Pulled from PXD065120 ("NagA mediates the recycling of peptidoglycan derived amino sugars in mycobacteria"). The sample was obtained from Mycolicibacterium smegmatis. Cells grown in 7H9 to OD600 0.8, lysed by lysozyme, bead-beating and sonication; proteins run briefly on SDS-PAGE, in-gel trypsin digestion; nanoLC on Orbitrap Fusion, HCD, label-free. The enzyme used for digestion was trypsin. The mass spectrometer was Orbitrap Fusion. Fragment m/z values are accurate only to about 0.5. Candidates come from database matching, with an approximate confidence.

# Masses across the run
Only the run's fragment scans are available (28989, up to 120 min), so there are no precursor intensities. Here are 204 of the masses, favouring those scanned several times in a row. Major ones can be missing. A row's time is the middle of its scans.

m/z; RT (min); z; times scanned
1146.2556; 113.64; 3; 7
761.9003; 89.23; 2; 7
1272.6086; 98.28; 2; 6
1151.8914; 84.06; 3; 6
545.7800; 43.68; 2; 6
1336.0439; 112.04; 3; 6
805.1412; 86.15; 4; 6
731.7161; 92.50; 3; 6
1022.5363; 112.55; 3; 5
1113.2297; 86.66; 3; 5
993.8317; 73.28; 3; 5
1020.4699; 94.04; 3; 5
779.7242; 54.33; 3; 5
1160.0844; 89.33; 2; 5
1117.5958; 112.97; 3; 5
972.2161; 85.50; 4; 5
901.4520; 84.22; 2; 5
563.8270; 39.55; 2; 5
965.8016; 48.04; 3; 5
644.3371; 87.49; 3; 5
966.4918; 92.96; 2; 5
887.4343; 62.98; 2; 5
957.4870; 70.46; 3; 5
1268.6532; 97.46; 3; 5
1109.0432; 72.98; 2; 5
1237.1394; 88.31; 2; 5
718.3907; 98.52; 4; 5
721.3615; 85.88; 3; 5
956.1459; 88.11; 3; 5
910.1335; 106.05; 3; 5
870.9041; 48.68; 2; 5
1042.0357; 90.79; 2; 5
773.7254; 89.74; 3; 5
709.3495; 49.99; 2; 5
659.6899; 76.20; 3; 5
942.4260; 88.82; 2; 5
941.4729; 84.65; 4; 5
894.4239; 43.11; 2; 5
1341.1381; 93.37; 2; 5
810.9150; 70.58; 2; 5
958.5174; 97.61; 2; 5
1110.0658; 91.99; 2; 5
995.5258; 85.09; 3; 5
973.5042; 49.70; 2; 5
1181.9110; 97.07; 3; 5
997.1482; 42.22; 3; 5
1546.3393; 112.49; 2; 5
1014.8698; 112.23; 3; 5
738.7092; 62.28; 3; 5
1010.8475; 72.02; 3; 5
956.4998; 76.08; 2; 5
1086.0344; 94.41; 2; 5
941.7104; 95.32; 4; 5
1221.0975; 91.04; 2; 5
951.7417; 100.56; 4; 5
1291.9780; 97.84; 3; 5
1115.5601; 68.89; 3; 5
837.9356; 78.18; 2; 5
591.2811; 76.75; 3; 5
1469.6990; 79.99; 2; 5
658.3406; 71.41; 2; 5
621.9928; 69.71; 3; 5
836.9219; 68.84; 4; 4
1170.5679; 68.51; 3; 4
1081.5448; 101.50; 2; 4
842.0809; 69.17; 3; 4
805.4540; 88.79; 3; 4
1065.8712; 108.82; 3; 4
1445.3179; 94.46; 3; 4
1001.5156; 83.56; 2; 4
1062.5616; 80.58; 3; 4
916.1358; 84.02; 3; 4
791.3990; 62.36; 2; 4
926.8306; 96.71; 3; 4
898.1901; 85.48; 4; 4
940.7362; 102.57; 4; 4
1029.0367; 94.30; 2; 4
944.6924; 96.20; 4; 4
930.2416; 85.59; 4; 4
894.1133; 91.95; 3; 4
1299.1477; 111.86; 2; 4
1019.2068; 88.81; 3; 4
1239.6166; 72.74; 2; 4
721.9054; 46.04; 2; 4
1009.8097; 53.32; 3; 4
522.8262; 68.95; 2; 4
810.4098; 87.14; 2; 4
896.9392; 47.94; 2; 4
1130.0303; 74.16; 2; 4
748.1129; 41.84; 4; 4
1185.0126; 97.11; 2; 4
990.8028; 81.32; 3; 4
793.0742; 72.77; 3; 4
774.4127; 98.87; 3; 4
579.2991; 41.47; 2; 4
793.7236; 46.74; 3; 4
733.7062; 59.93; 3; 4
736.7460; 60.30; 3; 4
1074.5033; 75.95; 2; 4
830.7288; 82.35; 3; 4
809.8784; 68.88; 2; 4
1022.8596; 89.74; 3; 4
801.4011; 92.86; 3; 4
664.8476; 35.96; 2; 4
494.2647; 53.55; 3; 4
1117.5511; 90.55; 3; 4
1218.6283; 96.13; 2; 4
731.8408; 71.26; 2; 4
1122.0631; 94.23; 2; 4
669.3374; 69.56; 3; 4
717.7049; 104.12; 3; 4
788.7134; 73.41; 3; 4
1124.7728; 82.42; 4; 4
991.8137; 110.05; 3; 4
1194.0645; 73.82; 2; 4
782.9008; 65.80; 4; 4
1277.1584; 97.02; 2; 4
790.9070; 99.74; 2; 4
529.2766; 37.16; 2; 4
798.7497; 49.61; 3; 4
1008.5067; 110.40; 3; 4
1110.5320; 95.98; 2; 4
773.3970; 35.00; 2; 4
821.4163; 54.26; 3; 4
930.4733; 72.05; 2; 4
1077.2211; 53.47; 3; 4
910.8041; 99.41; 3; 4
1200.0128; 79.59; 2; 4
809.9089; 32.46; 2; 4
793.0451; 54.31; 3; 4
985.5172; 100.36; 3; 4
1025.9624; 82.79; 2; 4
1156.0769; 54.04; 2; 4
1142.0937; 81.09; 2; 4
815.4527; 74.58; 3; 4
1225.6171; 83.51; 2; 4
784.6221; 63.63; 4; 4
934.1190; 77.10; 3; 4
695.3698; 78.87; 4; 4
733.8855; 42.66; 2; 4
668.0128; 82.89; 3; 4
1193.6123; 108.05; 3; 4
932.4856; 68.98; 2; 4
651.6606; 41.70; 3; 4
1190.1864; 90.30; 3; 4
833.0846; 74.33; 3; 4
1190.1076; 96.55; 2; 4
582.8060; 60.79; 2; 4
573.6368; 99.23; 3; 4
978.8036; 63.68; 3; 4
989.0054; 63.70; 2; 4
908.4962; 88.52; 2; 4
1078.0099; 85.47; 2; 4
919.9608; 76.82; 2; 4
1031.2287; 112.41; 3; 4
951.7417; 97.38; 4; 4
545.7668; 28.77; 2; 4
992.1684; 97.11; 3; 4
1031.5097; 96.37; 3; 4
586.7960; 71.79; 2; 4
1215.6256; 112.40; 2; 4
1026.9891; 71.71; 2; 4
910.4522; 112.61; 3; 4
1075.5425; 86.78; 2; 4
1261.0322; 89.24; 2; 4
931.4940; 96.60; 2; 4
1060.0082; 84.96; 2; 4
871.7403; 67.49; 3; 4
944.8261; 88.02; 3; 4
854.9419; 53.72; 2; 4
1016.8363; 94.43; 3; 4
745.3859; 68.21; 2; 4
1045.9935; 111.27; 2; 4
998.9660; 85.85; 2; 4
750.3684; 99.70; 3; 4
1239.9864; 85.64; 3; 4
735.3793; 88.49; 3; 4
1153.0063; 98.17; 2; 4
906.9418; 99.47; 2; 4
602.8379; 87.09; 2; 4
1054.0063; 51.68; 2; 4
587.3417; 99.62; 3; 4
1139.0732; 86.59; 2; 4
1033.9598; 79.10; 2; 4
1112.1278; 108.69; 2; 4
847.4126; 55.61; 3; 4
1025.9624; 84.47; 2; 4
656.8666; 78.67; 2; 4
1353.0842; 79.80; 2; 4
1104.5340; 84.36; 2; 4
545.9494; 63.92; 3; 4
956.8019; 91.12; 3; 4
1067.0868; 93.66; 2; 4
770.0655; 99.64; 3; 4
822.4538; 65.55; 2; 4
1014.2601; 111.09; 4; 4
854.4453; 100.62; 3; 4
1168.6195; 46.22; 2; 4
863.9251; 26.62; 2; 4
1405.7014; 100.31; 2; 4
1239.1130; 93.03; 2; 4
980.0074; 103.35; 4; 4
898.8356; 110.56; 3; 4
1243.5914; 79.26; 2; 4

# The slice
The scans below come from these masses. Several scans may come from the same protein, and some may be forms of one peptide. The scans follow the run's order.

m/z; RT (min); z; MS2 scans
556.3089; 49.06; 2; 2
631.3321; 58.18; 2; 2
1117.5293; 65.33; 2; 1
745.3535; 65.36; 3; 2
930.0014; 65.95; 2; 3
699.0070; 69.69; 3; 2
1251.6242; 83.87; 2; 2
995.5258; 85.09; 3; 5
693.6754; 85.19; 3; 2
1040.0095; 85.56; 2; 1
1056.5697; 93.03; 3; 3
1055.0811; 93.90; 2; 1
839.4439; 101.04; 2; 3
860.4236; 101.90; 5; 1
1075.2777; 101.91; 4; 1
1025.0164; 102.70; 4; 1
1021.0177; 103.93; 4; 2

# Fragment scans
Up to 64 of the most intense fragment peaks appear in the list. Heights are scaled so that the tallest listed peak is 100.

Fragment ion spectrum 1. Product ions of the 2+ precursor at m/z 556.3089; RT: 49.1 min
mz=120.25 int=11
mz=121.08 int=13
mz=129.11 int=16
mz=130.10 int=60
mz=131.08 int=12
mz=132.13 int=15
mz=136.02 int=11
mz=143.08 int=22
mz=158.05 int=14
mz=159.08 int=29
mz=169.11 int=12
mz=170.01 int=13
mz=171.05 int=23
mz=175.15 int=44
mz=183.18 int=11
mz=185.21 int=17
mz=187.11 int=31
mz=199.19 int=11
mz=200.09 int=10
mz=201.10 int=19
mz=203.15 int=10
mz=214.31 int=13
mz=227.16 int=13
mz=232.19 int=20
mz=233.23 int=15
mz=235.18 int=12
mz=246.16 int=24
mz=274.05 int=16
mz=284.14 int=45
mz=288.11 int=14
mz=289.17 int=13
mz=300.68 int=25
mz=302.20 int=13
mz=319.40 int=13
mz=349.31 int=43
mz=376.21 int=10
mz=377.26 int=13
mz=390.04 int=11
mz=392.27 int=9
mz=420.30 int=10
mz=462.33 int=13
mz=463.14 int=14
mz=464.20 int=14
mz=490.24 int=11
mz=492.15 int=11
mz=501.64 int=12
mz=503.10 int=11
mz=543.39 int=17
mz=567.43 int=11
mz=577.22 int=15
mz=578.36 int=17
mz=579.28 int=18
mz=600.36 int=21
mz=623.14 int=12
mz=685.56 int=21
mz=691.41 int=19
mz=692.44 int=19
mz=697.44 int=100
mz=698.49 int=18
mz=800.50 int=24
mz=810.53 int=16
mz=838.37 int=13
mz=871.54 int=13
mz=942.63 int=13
Possible sequences:
- DSVLPPAVSAR: 0.99
Assigned peaks: 697.44 [y(7)], 284.14 [b(3)-H2O], 175.15 [y(1)], 349.31 [y(7) 2+], 300.68 [y(6) 2+], 246.16 [y(2)], 600.36 [y(6)], 698.49 [y(7) iso1], 810.53 [y(8)], 302.20 [b(3)], 203.15 [b(2)]

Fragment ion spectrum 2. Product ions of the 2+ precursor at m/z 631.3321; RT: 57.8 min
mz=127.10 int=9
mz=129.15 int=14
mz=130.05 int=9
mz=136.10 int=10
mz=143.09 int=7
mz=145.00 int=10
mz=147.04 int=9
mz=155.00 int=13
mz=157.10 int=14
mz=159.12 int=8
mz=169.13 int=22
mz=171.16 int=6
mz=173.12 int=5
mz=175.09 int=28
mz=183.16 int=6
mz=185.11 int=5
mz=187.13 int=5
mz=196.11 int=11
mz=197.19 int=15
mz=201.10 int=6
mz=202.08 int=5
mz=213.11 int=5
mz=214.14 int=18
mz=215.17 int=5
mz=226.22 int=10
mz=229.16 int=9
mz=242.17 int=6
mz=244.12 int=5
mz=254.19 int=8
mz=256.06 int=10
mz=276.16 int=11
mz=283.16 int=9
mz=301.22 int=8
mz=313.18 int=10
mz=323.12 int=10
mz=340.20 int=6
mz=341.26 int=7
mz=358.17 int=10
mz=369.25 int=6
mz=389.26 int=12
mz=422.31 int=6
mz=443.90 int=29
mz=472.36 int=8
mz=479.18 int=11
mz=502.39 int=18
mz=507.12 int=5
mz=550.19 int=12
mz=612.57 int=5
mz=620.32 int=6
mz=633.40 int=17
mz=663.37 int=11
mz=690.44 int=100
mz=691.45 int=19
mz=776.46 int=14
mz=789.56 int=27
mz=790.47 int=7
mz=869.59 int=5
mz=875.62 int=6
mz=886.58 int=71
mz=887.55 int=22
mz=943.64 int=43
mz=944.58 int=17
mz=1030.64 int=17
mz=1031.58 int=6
Possible sequences:
- GSSSGPVGMILTR: 0.99
Assigned peaks: 690.44 [y(6)], 886.58 [y(8)], 943.64 [y(9)], 443.90 [y(8) 2+], 175.09 [y(1)], 789.56 [y(7)], 887.55 [y(8) iso1], 691.45 [y(6) iso1], 214.14 [b(3)-H2O], 502.39 [y(4)], 1030.64 [y(10)], 633.40 [y(5)], 944.58 [y(9) iso1], 157.10 [y(1)-H2O], 389.26 [y(3)], 276.16 [y(2)], 145.00 [b(2)], 358.17 [b(5)-H2O], 127.10 [b(2)-H2O], 472.36 [y(9) 2+], 301.22 [b(4)-H2O], 790.47 [y(7) iso1], 1031.58 [y(10) iso1], 869.59 [y(8)-NH3]

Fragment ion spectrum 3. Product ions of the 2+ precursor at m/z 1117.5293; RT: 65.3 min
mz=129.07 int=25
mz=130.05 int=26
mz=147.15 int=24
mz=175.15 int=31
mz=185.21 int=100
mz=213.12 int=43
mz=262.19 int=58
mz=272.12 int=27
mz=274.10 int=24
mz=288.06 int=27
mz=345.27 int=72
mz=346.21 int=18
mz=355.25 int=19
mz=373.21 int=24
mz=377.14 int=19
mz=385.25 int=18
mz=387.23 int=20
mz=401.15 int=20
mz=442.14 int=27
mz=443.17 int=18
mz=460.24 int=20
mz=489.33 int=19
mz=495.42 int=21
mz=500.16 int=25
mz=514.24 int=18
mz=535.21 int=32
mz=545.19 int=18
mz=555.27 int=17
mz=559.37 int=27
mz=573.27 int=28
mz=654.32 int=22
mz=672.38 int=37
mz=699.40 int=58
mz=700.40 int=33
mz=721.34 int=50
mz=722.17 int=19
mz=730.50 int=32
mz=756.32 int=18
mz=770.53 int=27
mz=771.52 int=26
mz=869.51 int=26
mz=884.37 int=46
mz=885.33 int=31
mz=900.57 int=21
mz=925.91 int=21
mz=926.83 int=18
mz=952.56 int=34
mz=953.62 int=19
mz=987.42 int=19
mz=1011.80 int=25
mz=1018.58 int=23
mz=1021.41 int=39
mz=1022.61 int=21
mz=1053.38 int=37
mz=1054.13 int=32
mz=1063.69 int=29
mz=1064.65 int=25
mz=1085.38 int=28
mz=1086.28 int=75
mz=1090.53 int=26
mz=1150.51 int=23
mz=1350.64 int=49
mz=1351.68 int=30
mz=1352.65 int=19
Possible sequences:
- LVGDTGEIVSIEHYGESADDK: 0.99
Assigned peaks: 185.21 [a(2)], 262.19 [y(2)], 721.34 [y(7)], 1350.64 [y(12)], 884.37 [y(8)], 213.12 [b(2)], 1021.41 [y(9)], 672.38 [b(7)], 535.21 [y(5)], 885.33 [y(8) iso1], 1351.68 [y(12) iso1], 130.05 [y(1)-NH3], 129.07 [y(1)-H2O], 147.15 [y(1)], 1150.51 [y(10)], 654.32 [b(7)-H2O], 1022.61 [y(9) iso1], 925.91 [y(17) 2+], 722.17 [y(7) iso1], 377.14 [y(3)], 385.25 [b(4)]

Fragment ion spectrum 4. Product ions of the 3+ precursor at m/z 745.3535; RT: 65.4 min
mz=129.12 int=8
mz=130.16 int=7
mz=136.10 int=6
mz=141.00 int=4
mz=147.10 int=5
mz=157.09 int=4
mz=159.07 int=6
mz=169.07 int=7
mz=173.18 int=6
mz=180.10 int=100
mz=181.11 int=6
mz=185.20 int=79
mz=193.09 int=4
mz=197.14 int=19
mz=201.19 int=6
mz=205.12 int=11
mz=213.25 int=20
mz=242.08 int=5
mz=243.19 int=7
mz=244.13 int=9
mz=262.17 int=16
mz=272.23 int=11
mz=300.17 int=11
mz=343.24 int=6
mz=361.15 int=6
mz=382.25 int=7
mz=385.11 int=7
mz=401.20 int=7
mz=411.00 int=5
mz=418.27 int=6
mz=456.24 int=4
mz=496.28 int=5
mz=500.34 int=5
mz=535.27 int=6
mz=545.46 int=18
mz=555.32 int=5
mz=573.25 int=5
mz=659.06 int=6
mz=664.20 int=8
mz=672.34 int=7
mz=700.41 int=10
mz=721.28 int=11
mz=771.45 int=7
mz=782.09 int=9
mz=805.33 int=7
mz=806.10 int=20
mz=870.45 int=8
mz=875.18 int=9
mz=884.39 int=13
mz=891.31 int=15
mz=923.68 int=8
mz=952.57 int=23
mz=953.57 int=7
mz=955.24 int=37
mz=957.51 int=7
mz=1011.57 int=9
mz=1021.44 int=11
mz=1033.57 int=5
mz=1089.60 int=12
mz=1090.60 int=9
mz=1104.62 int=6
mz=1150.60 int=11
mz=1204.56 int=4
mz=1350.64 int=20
The same neutral mass as scan 3, in a different charge state and at about the same time. The peaks in common include scan 3's y(1), y(2), y(5), y(7), y(8), y(9), y(10) and y(12).
Possible sequences:
- LVGDTGEIVSIEHYGESADDK: 0.99
Assigned peaks: 185.20 [a(2)], 1350.64 [y(12)], 213.25 [b(2)], 262.17 [y(2)], 884.39 [y(8)], 1021.44 [y(9)], 272.23 [b(6) 2+], 721.28 [y(7)], 1150.60 [y(10)], 1011.57 [y(19) 2+], 875.18 [y(16) 2+], 782.09 [y(14) 2+], 244.13 [y(2)-H2O], 129.12 [y(1)-H2O], 664.20 [y(6)], 385.11 [b(4)], 672.34 [b(7)], 136.10 [immonium Y], 361.15 [y(7) 2+], 535.27 [y(5)], 147.10 [y(1)]

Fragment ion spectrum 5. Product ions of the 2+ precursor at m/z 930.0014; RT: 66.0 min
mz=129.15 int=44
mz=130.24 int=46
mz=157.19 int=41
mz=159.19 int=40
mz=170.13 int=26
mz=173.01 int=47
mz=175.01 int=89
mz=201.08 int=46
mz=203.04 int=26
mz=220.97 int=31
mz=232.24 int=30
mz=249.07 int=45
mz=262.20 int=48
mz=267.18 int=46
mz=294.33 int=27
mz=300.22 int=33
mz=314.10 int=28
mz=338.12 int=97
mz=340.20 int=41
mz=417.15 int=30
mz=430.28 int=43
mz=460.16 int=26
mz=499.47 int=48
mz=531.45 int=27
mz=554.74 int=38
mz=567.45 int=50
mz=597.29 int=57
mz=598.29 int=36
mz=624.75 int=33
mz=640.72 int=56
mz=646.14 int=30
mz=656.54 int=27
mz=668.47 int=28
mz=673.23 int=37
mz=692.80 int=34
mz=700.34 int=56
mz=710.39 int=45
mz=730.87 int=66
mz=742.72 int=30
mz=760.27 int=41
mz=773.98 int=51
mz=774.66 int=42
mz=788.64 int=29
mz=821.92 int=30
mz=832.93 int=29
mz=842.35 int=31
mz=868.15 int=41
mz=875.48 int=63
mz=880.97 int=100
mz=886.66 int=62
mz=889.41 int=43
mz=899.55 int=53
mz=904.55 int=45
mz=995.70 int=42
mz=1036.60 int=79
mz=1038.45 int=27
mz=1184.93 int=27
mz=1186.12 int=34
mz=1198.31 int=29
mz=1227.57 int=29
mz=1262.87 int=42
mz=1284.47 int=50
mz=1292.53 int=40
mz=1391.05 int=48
Possible sequences:
- EHAMGAILSGIVLHGPTR: 0.99
Assigned peaks: 338.12 [b(3)], 175.01 [y(1)], 1036.60 [y(10)], 597.29 [b(6)], 567.45 [y(5)], 1391.05 [y(14)], 267.18 [b(2)], 710.39 [b(7)], 249.07 [b(2)-H2O], 430.28 [y(4)], 1262.87 [y(12)], 157.19 [y(1)-H2O]

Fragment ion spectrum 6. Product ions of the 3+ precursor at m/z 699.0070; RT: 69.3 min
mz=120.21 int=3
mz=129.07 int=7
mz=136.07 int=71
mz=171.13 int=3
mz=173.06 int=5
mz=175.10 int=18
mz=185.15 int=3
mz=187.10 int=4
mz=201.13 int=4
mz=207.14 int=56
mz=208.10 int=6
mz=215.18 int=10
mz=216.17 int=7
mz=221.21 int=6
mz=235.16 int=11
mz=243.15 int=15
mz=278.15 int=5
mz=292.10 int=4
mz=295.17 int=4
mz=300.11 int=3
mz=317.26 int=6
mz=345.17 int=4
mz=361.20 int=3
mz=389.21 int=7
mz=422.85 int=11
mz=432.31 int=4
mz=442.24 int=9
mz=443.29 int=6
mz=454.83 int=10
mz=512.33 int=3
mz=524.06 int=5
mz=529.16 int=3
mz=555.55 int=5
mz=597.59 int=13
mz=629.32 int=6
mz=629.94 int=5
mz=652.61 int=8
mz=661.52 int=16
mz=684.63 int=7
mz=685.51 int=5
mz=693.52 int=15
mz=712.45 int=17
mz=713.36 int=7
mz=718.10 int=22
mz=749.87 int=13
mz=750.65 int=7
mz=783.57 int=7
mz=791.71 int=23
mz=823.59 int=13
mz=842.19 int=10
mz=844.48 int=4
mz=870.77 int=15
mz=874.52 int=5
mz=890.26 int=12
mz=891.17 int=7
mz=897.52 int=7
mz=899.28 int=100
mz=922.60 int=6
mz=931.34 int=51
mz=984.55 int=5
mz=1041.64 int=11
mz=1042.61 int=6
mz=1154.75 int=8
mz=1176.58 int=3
Possible sequences:
- AYGGTFLQFSDYM(ox)RPAVR: 0.99
Assigned peaks: 136.07 [immonium Y], 207.14 [a(2)], 931.34 [y(16) 2+], 175.10 [y(1)], 693.52 [y(11) 2+], 823.59 [y(13) 2+], 235.16 [b(2)], 454.83 [y(7) 2+], 442.24 [y(4)], 629.32 [y(10) 2+], 345.17 [y(3)], 292.10 [b(3)], 120.21 [immonium F], 512.33 [y(8) 2+]

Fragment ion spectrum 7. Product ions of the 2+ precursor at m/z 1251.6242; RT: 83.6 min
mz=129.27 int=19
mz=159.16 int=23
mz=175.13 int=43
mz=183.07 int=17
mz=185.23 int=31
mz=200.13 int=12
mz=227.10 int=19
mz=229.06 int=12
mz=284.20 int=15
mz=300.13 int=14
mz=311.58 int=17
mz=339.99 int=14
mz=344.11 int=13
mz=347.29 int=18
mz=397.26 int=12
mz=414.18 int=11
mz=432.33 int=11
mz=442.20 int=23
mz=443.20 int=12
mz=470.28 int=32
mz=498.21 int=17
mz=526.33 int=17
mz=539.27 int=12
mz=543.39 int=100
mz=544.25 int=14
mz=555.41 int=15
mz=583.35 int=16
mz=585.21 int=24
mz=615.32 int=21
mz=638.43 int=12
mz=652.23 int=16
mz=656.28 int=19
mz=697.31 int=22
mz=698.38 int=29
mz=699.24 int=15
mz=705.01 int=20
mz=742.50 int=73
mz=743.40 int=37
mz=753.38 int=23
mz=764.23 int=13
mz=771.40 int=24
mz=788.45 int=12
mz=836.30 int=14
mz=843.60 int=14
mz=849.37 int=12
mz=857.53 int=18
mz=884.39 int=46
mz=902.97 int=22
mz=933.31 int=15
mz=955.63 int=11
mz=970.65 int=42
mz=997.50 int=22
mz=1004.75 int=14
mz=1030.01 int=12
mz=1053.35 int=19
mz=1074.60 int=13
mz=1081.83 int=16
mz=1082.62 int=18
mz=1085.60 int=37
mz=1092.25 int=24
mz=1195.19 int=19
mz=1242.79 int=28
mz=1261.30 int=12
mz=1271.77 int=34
Possible sequences:
- LPEGWDADLPHWDLDAKPVATR: 0.99
Assigned peaks: 543.39 [y(5)], 742.50 [y(7)], 884.39 [b(8)], 175.13 [y(1)], 970.65 [y(9)], 1085.60 [y(10)], 743.40 [y(7) iso1], 1271.77 [y(11)], 698.38 [b(6)], 1242.79 [precursor-H2O 2+], 159.16 [immonium W], 902.97 [y(16) 2+], 997.50 [b(9)], 705.01 [y(12) 2+], 1195.19 [y(21) 2+], 347.29 [y(3)], 857.53 [y(8)], 526.33 [y(5)-NH3], 583.35 [b(5)], 555.41 [a(5)], 699.24 [b(6) iso1], 544.25 [y(5) iso1], 397.26 [b(4)]

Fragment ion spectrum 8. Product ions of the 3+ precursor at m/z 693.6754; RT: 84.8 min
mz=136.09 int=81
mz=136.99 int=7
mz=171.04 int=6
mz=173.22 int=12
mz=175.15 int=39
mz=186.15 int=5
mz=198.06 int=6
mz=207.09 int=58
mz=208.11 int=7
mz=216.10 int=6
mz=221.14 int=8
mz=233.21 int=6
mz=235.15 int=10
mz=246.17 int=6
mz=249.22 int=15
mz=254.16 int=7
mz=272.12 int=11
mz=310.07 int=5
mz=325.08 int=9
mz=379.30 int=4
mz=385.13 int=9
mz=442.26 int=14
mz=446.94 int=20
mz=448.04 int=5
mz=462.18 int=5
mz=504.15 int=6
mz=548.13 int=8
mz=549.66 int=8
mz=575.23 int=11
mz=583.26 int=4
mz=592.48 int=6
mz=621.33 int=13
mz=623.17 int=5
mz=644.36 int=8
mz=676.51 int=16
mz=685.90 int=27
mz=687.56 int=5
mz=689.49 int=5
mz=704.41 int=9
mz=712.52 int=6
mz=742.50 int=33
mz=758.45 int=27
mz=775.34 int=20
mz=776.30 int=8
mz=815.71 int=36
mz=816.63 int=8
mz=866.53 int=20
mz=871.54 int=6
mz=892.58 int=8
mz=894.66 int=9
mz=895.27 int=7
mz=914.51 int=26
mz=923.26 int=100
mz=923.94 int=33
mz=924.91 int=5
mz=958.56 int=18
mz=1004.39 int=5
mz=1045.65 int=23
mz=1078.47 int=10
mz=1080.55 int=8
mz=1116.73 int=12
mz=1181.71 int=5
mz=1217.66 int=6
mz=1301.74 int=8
Relative to scan 6, the neutral mass is about 15.99 Da lighter. Recurring here: scan 6's b(2), y(1) and y(4). Moved by the same mass, divided by the ion's charge: scan 6's y(7) 2+ to 446.94, y(10) 2+ to 621.33, y(13) 2+ to 815.71, y(16) 2+ to 923.26.
Possible sequences:
- AYGGTFLQFSDYMRPAVR: 0.99
Assigned peaks: 923.26 [y(16) 2+], 136.09 [immonium Y], 207.09 [a(2)], 175.15 [y(1)], 815.71 [y(13) 2+], 446.94 [y(7) 2+], 442.26 [y(4)], 621.33 [y(10) 2+], 173.22 [y(3) 2+], 235.15 [b(2)], 894.66 [y(15) 2+ or b(16)-H2O 2+], 548.13 [y(9) 2+], 892.58 [y(7)], 712.52 [y(6)-NH3], 1004.39 [y(17) 2+]

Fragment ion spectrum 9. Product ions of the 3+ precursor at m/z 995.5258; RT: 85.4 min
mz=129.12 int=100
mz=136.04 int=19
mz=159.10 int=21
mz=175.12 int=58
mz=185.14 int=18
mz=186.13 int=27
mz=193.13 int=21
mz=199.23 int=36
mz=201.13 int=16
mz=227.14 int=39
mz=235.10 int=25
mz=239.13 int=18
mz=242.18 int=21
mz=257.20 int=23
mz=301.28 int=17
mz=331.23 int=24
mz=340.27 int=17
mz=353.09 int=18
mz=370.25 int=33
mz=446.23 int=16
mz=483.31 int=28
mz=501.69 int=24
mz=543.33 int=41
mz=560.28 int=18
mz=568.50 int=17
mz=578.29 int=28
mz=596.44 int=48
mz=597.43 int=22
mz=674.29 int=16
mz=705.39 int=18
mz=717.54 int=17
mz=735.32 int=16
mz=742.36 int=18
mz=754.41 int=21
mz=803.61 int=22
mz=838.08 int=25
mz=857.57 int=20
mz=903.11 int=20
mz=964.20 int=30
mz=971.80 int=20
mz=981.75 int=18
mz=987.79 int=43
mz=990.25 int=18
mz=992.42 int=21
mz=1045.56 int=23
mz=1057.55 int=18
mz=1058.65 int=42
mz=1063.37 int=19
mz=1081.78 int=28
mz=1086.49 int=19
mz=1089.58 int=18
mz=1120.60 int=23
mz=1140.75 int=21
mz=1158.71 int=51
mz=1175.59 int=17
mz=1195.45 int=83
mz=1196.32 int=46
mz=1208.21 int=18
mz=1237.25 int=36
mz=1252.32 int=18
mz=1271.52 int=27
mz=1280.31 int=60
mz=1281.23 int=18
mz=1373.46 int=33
Relative to scan 7, the neutral mass is about 482.32 Da heavier. Recurring here: scan 7's y(1), y(5), y(7), y(11), y(16) 2+ and y(21) 2+.
Possible sequences:
- LLAGKLPEGWDADLPHWDLDAKPVATR: 0.90
Assigned peaks: 1195.45 [y(21) 2+], 175.12 [y(1)], 596.44 [b(6)], 543.33 [y(5)], 227.14 [b(2)], 199.23 [a(2)], 483.31 [b(5)], 1271.52 [y(11)], 597.43 [b(6) iso1], 242.18 [b(5) 2+], 159.10 [immonium W], 857.57 [y(8) or b(16) 2+], 903.11 [y(16) 2+], 742.36 [y(7)], 446.23 [y(4)]

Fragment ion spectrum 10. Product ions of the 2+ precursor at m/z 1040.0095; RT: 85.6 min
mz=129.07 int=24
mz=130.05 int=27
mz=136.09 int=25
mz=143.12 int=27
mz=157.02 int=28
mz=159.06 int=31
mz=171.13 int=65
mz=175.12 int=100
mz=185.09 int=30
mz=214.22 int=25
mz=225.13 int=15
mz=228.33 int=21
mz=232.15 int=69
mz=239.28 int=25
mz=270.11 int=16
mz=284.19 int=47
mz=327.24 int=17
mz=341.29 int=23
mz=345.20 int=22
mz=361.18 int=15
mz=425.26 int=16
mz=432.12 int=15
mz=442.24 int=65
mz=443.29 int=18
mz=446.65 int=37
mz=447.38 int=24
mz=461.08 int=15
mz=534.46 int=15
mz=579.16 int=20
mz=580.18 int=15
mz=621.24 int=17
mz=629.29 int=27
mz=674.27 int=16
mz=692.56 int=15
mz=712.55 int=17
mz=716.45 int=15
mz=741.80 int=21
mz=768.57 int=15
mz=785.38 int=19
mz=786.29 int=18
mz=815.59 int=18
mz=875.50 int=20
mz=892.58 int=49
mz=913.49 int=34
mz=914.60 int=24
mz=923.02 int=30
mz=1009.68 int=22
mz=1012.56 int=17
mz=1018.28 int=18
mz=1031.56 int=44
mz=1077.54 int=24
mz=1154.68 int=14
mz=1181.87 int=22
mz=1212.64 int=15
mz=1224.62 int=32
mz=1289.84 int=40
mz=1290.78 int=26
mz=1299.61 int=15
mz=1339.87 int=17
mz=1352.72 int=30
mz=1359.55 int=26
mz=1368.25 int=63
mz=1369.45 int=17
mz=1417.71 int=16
Same neutral mass as scan 8, at another charge. Shared peaks include that scan's y(1), y(4), y(7), y(10) 2+, y(13) 2+ and y(16) 2+.
Possible sequences:
- AYGGTFLQFSDYMRPAVR: 0.99
Assigned peaks: 175.12 [y(1)], 442.24 [y(4)], 892.58 [y(7)], 923.02 [y(16) 2+], 1352.72 [y(11)-NH3], 157.02 [y(1)-H2O], 136.09 [immonium Y], 1077.54 [y(9)-NH3], 345.20 [y(3)], 741.80 [y(12) 2+], 579.16 [b(6)-H2O], 875.50 [y(7)-NH3], 443.29 [y(4) iso1], 815.59 [y(13) 2+], 621.24 [y(10) 2+], 327.24 [y(3)-H2O], 425.26 [y(4)-NH3], 432.12 [b(5)-H2O]

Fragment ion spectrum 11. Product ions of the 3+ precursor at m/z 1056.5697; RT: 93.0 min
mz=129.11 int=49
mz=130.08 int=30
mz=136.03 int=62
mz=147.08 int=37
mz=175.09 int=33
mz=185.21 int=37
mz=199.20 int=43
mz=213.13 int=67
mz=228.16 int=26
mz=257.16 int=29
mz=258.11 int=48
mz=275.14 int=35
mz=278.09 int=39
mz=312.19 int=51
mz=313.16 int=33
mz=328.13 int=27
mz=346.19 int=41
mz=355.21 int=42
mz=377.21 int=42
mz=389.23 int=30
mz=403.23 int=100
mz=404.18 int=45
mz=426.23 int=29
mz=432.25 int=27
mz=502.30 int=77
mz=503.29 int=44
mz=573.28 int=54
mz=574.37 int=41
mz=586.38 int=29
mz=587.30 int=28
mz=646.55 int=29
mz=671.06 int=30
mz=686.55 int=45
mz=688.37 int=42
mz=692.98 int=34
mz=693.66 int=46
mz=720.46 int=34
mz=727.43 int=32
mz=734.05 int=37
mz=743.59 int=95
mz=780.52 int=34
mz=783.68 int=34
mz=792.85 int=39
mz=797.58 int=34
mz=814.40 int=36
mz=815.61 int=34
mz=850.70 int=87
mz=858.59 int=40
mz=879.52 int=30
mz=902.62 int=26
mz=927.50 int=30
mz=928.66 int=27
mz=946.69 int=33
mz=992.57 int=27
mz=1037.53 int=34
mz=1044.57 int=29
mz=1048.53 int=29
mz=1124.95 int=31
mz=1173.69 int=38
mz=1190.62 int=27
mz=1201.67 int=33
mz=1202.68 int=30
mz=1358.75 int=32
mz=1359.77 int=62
Possible sequences:
- GGYVLGGTPEKNPDVVIIGTGSELQLAVGAQK: 0.90
Assigned peaks: 403.23 [y(4)], 502.30 [y(5)], 136.03 [immonium Y], 573.28 [y(6)], 129.11 [y(1)-H2O], 686.55 [y(7)], 377.21 [b(4)], 346.19 [y(3)], 792.85 [y(16) 2+ or b(16) 2+], 278.09 [b(3)], 1173.69 [b(12)], 147.08 [y(1)], 814.40 [y(8)], 275.14 [y(2)], 1358.75 [y(14)], 927.50 [y(9)], 257.16 [y(2)-H2O], 586.38 [b(7)-H2O], 328.13 [y(3)-H2O]

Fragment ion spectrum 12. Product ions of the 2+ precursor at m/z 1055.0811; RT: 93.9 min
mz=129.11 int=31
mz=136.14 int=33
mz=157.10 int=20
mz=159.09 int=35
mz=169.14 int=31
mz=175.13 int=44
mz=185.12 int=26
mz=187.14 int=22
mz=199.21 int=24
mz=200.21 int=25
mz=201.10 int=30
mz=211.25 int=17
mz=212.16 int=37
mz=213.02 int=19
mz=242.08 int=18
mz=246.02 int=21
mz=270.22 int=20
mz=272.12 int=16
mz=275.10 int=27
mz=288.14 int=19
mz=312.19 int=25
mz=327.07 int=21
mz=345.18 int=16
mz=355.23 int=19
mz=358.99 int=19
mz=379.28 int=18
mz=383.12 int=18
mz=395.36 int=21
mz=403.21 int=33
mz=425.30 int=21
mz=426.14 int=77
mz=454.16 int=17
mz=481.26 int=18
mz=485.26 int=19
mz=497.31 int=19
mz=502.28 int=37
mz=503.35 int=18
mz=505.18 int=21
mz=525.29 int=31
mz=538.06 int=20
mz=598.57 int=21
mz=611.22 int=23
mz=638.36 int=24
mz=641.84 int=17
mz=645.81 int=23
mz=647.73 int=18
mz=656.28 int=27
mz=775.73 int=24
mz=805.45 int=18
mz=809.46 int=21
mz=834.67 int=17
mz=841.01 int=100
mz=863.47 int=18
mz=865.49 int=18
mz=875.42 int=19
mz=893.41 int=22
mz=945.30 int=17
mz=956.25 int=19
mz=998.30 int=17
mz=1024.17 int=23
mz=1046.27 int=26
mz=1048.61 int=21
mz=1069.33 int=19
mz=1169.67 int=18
Relative to scan 11, the neutral mass is about 1058.54 Da lighter. Recurring here: that scan's y(2), y(4) and y(5).
Possible sequences:
- NPDVVIIGTGSELQLAVGAQK: 0.90
Assigned peaks: 426.14 [b(4)], 212.16 [b(2)], 502.28 [y(5)], 403.21 [y(4)], 525.29 [b(5)], 129.11 [y(1)-H2O], 275.10 [y(2)], 1046.27 [precursor-H2O 2+], 638.36 [b(6)], 327.07 [b(3)], 497.31 [a(5)], 485.26 [y(5)-NH3], 998.30 [y(20) 2+]

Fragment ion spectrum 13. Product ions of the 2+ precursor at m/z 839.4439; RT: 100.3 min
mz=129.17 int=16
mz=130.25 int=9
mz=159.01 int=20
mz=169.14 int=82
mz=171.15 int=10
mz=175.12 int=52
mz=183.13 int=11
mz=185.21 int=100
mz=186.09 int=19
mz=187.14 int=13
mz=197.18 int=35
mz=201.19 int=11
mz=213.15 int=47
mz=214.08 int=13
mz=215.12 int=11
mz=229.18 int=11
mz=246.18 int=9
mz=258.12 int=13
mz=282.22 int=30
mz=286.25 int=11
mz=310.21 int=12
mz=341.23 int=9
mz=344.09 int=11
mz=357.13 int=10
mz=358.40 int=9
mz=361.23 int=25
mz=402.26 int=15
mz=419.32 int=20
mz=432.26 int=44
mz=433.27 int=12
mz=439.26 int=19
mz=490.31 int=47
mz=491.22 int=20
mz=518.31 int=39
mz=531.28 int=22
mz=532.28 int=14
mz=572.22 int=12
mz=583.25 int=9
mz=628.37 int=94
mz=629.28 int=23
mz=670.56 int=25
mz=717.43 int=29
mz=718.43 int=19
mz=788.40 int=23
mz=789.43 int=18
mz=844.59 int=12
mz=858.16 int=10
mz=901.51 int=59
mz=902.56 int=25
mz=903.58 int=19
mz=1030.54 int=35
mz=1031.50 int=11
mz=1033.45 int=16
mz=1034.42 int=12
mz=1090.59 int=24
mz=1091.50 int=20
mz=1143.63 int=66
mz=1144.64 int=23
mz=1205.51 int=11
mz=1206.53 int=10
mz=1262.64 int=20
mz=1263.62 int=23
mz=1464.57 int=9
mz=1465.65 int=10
Possible sequences:
- QPIPVLEGTDPEGVAR: 0.99
Assigned peaks: 628.37 [y(6)], 1143.63 [y(11)], 901.51 [y(9)], 175.12 [y(1)], 518.31 [b(5)-NH3], 1030.54 [y(10)], 670.56 [y(13) 2+], 902.56 [y(9) iso1], 1144.64 [y(11) iso1], 629.28 [y(6) iso1], 531.28 [y(5)], 419.32 [b(4)-NH3], 402.26 [y(4)], 844.59 [y(8)], 229.18 [y(2)-NH3], 1031.50 [y(10) iso1], 246.18 [y(2)]

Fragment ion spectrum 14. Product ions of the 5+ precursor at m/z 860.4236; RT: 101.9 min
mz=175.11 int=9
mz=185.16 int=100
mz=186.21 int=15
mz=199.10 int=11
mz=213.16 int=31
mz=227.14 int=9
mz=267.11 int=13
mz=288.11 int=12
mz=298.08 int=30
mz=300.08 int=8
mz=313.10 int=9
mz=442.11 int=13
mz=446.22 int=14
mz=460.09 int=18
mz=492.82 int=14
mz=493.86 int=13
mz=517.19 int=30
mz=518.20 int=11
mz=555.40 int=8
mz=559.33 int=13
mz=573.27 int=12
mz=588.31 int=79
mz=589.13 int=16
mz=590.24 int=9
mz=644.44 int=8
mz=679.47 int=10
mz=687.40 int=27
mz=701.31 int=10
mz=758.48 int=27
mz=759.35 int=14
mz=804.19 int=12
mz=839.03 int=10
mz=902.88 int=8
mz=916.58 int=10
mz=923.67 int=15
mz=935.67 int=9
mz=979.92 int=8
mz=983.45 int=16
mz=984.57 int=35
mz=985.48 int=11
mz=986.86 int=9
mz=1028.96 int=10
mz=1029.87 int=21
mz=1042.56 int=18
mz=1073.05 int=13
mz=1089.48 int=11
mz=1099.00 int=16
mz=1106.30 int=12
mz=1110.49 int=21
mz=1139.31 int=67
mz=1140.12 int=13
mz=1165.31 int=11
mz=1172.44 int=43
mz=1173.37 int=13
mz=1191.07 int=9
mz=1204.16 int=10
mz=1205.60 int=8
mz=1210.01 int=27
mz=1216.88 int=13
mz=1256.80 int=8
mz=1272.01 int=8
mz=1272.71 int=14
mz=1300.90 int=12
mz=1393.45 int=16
Possible sequences:
- LVGDTGEIVSIEHYGESADDKTLFREFGFTPEAVAAAAER: 0.90
Assigned peaks: 185.16 [a(2)], 588.31 [y(6)], 1139.31 [y(31) 3+], 984.57 [y(10)], 213.16 [b(2)], 517.19 [y(5)], 758.48 [y(8)], 687.40 [y(7)], 589.13 [y(6) iso1], 1393.45 [y(26) 2+], 492.82 [y(10) 2+], 759.35 [y(8) iso1], 446.22 [y(4)], 1106.30 [y(20) 2+], 518.20 [y(5) iso1], 985.48 [y(10) iso1], 175.11 [y(1)], 986.86 [b(19) 2+], 1256.80 [y(23) 2+]

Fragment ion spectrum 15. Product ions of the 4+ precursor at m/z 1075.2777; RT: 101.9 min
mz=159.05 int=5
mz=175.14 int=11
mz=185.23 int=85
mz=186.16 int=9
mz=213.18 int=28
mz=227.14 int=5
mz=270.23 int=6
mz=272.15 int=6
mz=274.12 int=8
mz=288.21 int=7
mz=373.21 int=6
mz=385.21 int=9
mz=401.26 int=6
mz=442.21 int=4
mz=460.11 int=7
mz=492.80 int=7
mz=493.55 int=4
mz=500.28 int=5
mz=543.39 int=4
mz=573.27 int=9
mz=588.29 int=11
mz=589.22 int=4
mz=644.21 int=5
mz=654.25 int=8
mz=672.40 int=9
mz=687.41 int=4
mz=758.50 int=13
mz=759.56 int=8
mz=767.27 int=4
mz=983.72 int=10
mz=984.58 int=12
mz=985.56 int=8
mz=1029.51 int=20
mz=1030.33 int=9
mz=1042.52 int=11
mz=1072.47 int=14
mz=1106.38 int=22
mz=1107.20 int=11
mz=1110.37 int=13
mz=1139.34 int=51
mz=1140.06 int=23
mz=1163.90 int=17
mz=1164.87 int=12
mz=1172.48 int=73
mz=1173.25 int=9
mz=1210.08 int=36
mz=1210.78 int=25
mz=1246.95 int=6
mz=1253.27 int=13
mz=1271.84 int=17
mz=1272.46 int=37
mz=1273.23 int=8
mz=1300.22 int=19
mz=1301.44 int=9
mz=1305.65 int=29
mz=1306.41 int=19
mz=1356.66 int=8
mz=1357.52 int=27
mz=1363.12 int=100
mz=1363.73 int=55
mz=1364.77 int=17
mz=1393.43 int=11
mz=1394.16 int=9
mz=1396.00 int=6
Same neutral mass as scan 14, at another charge and at about the same time. Recurring here: scan 14's y(6), y(7), y(8), y(10), y(10) 2+, y(20) 2+, y(26) 2+ and y(31) 3+.
Possible sequences:
- LVGDTGEIVSIEHYGESADDKTLFREFGFTPEAVAAAAER: 0.99
Assigned peaks: 1363.12 [y(38) 3+], 185.23 [a(2)], 1139.34 [y(31) 3+], 1210.08 [y(33) 3+], 1305.65 [y(36) 3+], 213.18 [b(2)], 1106.38 [y(20) 2+], 1029.51 [y(28) 3+], 1300.22 [y(24) 2+], 1163.90 [y(21) 2+], 1271.84 [y(35) 3+ or y(13)-H2O], 1072.47 [y(29) 3+], 758.50 [y(8)], 984.58 [y(10)], 588.29 [y(6)], 175.14 [y(1)], 1393.43 [y(26) 2+], 983.72 [y(27) 3+], 672.40 [b(7)], 385.21 [b(4)], 759.56 [y(8) iso1], 654.25 [b(7)-H2O], 985.56 [y(10) iso1], 492.80 [y(10) 2+], 270.23 [b(3)], 1396.00 [y(39) 3+], 500.28 [y(5)-NH3], 687.41 [y(7)], 589.22 [y(6) iso1]

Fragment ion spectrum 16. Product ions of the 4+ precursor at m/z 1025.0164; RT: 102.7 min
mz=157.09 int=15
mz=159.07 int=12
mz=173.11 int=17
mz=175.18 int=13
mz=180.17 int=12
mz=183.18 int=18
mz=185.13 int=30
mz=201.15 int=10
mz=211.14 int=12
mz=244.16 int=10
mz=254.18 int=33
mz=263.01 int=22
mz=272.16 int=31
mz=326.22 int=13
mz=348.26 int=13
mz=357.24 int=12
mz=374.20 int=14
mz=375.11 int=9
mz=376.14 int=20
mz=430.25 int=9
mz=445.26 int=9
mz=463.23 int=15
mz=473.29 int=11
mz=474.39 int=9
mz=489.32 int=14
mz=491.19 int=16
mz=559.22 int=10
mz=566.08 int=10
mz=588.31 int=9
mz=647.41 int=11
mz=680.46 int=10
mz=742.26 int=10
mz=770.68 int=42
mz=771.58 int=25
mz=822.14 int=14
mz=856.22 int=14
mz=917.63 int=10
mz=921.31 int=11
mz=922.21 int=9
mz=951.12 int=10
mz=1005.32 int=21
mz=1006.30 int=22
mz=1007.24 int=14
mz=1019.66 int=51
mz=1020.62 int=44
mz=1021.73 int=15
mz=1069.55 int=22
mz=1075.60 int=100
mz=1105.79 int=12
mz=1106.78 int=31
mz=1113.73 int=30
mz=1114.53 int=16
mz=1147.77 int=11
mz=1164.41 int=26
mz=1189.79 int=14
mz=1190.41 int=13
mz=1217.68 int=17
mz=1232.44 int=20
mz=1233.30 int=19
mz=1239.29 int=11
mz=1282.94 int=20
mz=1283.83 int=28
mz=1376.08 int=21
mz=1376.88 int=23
Possible sequences:
- LASLM(ox)DIDPIYVWTHDSIGLGEDGPTHQPIEHLAALR: 0.99
Assigned peaks: 1019.66 [y(9)], 770.68 [y(14) 2+], 254.18 [b(3)-H2O], 272.16 [b(3)], 185.13 [b(2)], 1006.30 [y(19) 2+], 1376.08 [y(25) 2+], 1282.94 [y(24) 2+], 1232.44 [y(23) 2+ or y(33)-H2O 3+], 157.09 [a(2) or y(1)-H2O], 175.18 [y(1)], 357.24 [a(4)], 159.07 [immonium W], 180.17 [y(3) 2+], 1147.77 [y(10)], 647.41 [b(6)], 742.26 [y(13) 2+ or b(7)-H2O], 244.16 [a(3)], 680.46 [y(6)], 917.63 [y(25) 3+], 430.25 [y(4)]

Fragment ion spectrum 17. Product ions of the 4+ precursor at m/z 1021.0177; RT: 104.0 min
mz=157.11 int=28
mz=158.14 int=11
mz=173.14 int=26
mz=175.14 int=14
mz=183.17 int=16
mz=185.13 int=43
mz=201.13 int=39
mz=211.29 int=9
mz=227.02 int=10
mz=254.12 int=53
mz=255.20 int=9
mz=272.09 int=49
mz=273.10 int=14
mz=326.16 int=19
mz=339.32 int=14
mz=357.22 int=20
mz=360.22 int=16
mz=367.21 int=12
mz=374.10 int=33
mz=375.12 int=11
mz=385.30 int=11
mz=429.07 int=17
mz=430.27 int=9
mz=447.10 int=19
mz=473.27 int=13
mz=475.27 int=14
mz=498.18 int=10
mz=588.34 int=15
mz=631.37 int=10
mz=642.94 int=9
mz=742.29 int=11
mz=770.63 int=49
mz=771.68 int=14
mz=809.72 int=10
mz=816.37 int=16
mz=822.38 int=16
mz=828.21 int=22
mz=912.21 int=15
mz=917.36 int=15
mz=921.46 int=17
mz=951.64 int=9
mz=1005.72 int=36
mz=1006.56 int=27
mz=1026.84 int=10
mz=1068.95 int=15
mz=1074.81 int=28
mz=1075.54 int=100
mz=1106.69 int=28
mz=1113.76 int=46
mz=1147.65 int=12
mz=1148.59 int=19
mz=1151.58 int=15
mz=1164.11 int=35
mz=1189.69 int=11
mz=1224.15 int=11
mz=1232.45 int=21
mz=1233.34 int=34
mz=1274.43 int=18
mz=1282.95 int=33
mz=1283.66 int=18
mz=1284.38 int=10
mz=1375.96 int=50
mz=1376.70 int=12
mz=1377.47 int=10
Relative to scan 16, this peptide measures about 15.99 Da lighter. Recurring here: scan 16's b(2), b(3), y(1), y(10), y(14) 2+, y(24) 2+ and y(25) 2+. Shifted by that mass: scan 16's b(6) to 631.37.
Possible sequences:
- LASLMDIDPIYVWTHDSIGLGEDGPTHQPIEHLAALR: 0.99
Assigned peaks: 254.12 [b(3)-H2O], 1375.96 [y(25) 2+], 272.09 [b(3)], 770.63 [y(14) 2+], 185.13 [b(2)], 1005.72 [y(19) 2+], 1233.34 [y(33) 3+], 1282.95 [y(24) 2+], 157.11 [a(2) or y(1)-H2O], 1232.45 [b(11) or y(23) 2+], 357.22 [a(4)], 175.14 [y(1)], 367.21 [b(4)-H2O], 1147.65 [y(10)], 385.30 [b(4)], 631.37 [b(6)], 498.18 [b(5)-H2O], 642.94 [y(11) 2+]

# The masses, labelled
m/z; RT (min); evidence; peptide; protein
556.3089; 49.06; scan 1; DSVLPPAVSAR; tkt
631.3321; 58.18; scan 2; GSSSGPVGMILTR; tkt
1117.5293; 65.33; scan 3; LVGDTGEIVSIEHYGESADDK; tkt
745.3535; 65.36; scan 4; LVGDTGEIVSIEHYGESADDK; tkt
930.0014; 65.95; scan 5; EHAMGAILSGIVLHGPTR; tkt
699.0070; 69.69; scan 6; AYGGTFLQFSDYM(ox)RPAVR; tkt
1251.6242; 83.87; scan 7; LPEGWDADLPHWDLDAKPVATR; tkt
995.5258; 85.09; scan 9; LLAGKLPEGWDADLPHWDLDAKPVATR; tkt
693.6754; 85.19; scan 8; AYGGTFLQFSDYMRPAVR; tkt
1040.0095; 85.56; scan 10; AYGGTFLQFSDYMRPAVR; tkt
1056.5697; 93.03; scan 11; GGYVLGGTPEKNPDVVIIGTGSELQLAVGAQK; tkt
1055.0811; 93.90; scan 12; NPDVVIIGTGSELQLAVGAQK; tkt
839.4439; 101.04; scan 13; QPIPVLEGTDPEGVAR; tkt
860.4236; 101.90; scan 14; LVGDTGEIVSIEHYGESADDKTLFREFGFTPEAVAAAAER; tkt
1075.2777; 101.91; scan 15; LVGDTGEIVSIEHYGESADDKTLFREFGFTPEAVAAAAER; tkt
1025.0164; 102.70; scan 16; LASLM(ox)DIDPIYVWTHDSIGLGEDGPTHQPIEHLAALR; tkt
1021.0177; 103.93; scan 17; LASLMDIDPIYVWTHDSIGLGEDGPTHQPIEHLAALR; tkt

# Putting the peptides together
- Scans 1, 2, 3, 4, 5, 6, 7, 8, 9, 10, 11, 12, 13, 14, 15, 16 and 17: 12 peptides of Transketolase (tkt, A0QWY0). These scans cover residues 352-378, 441-513, 540-600, 629-639 and 653-692 of its 696 residues.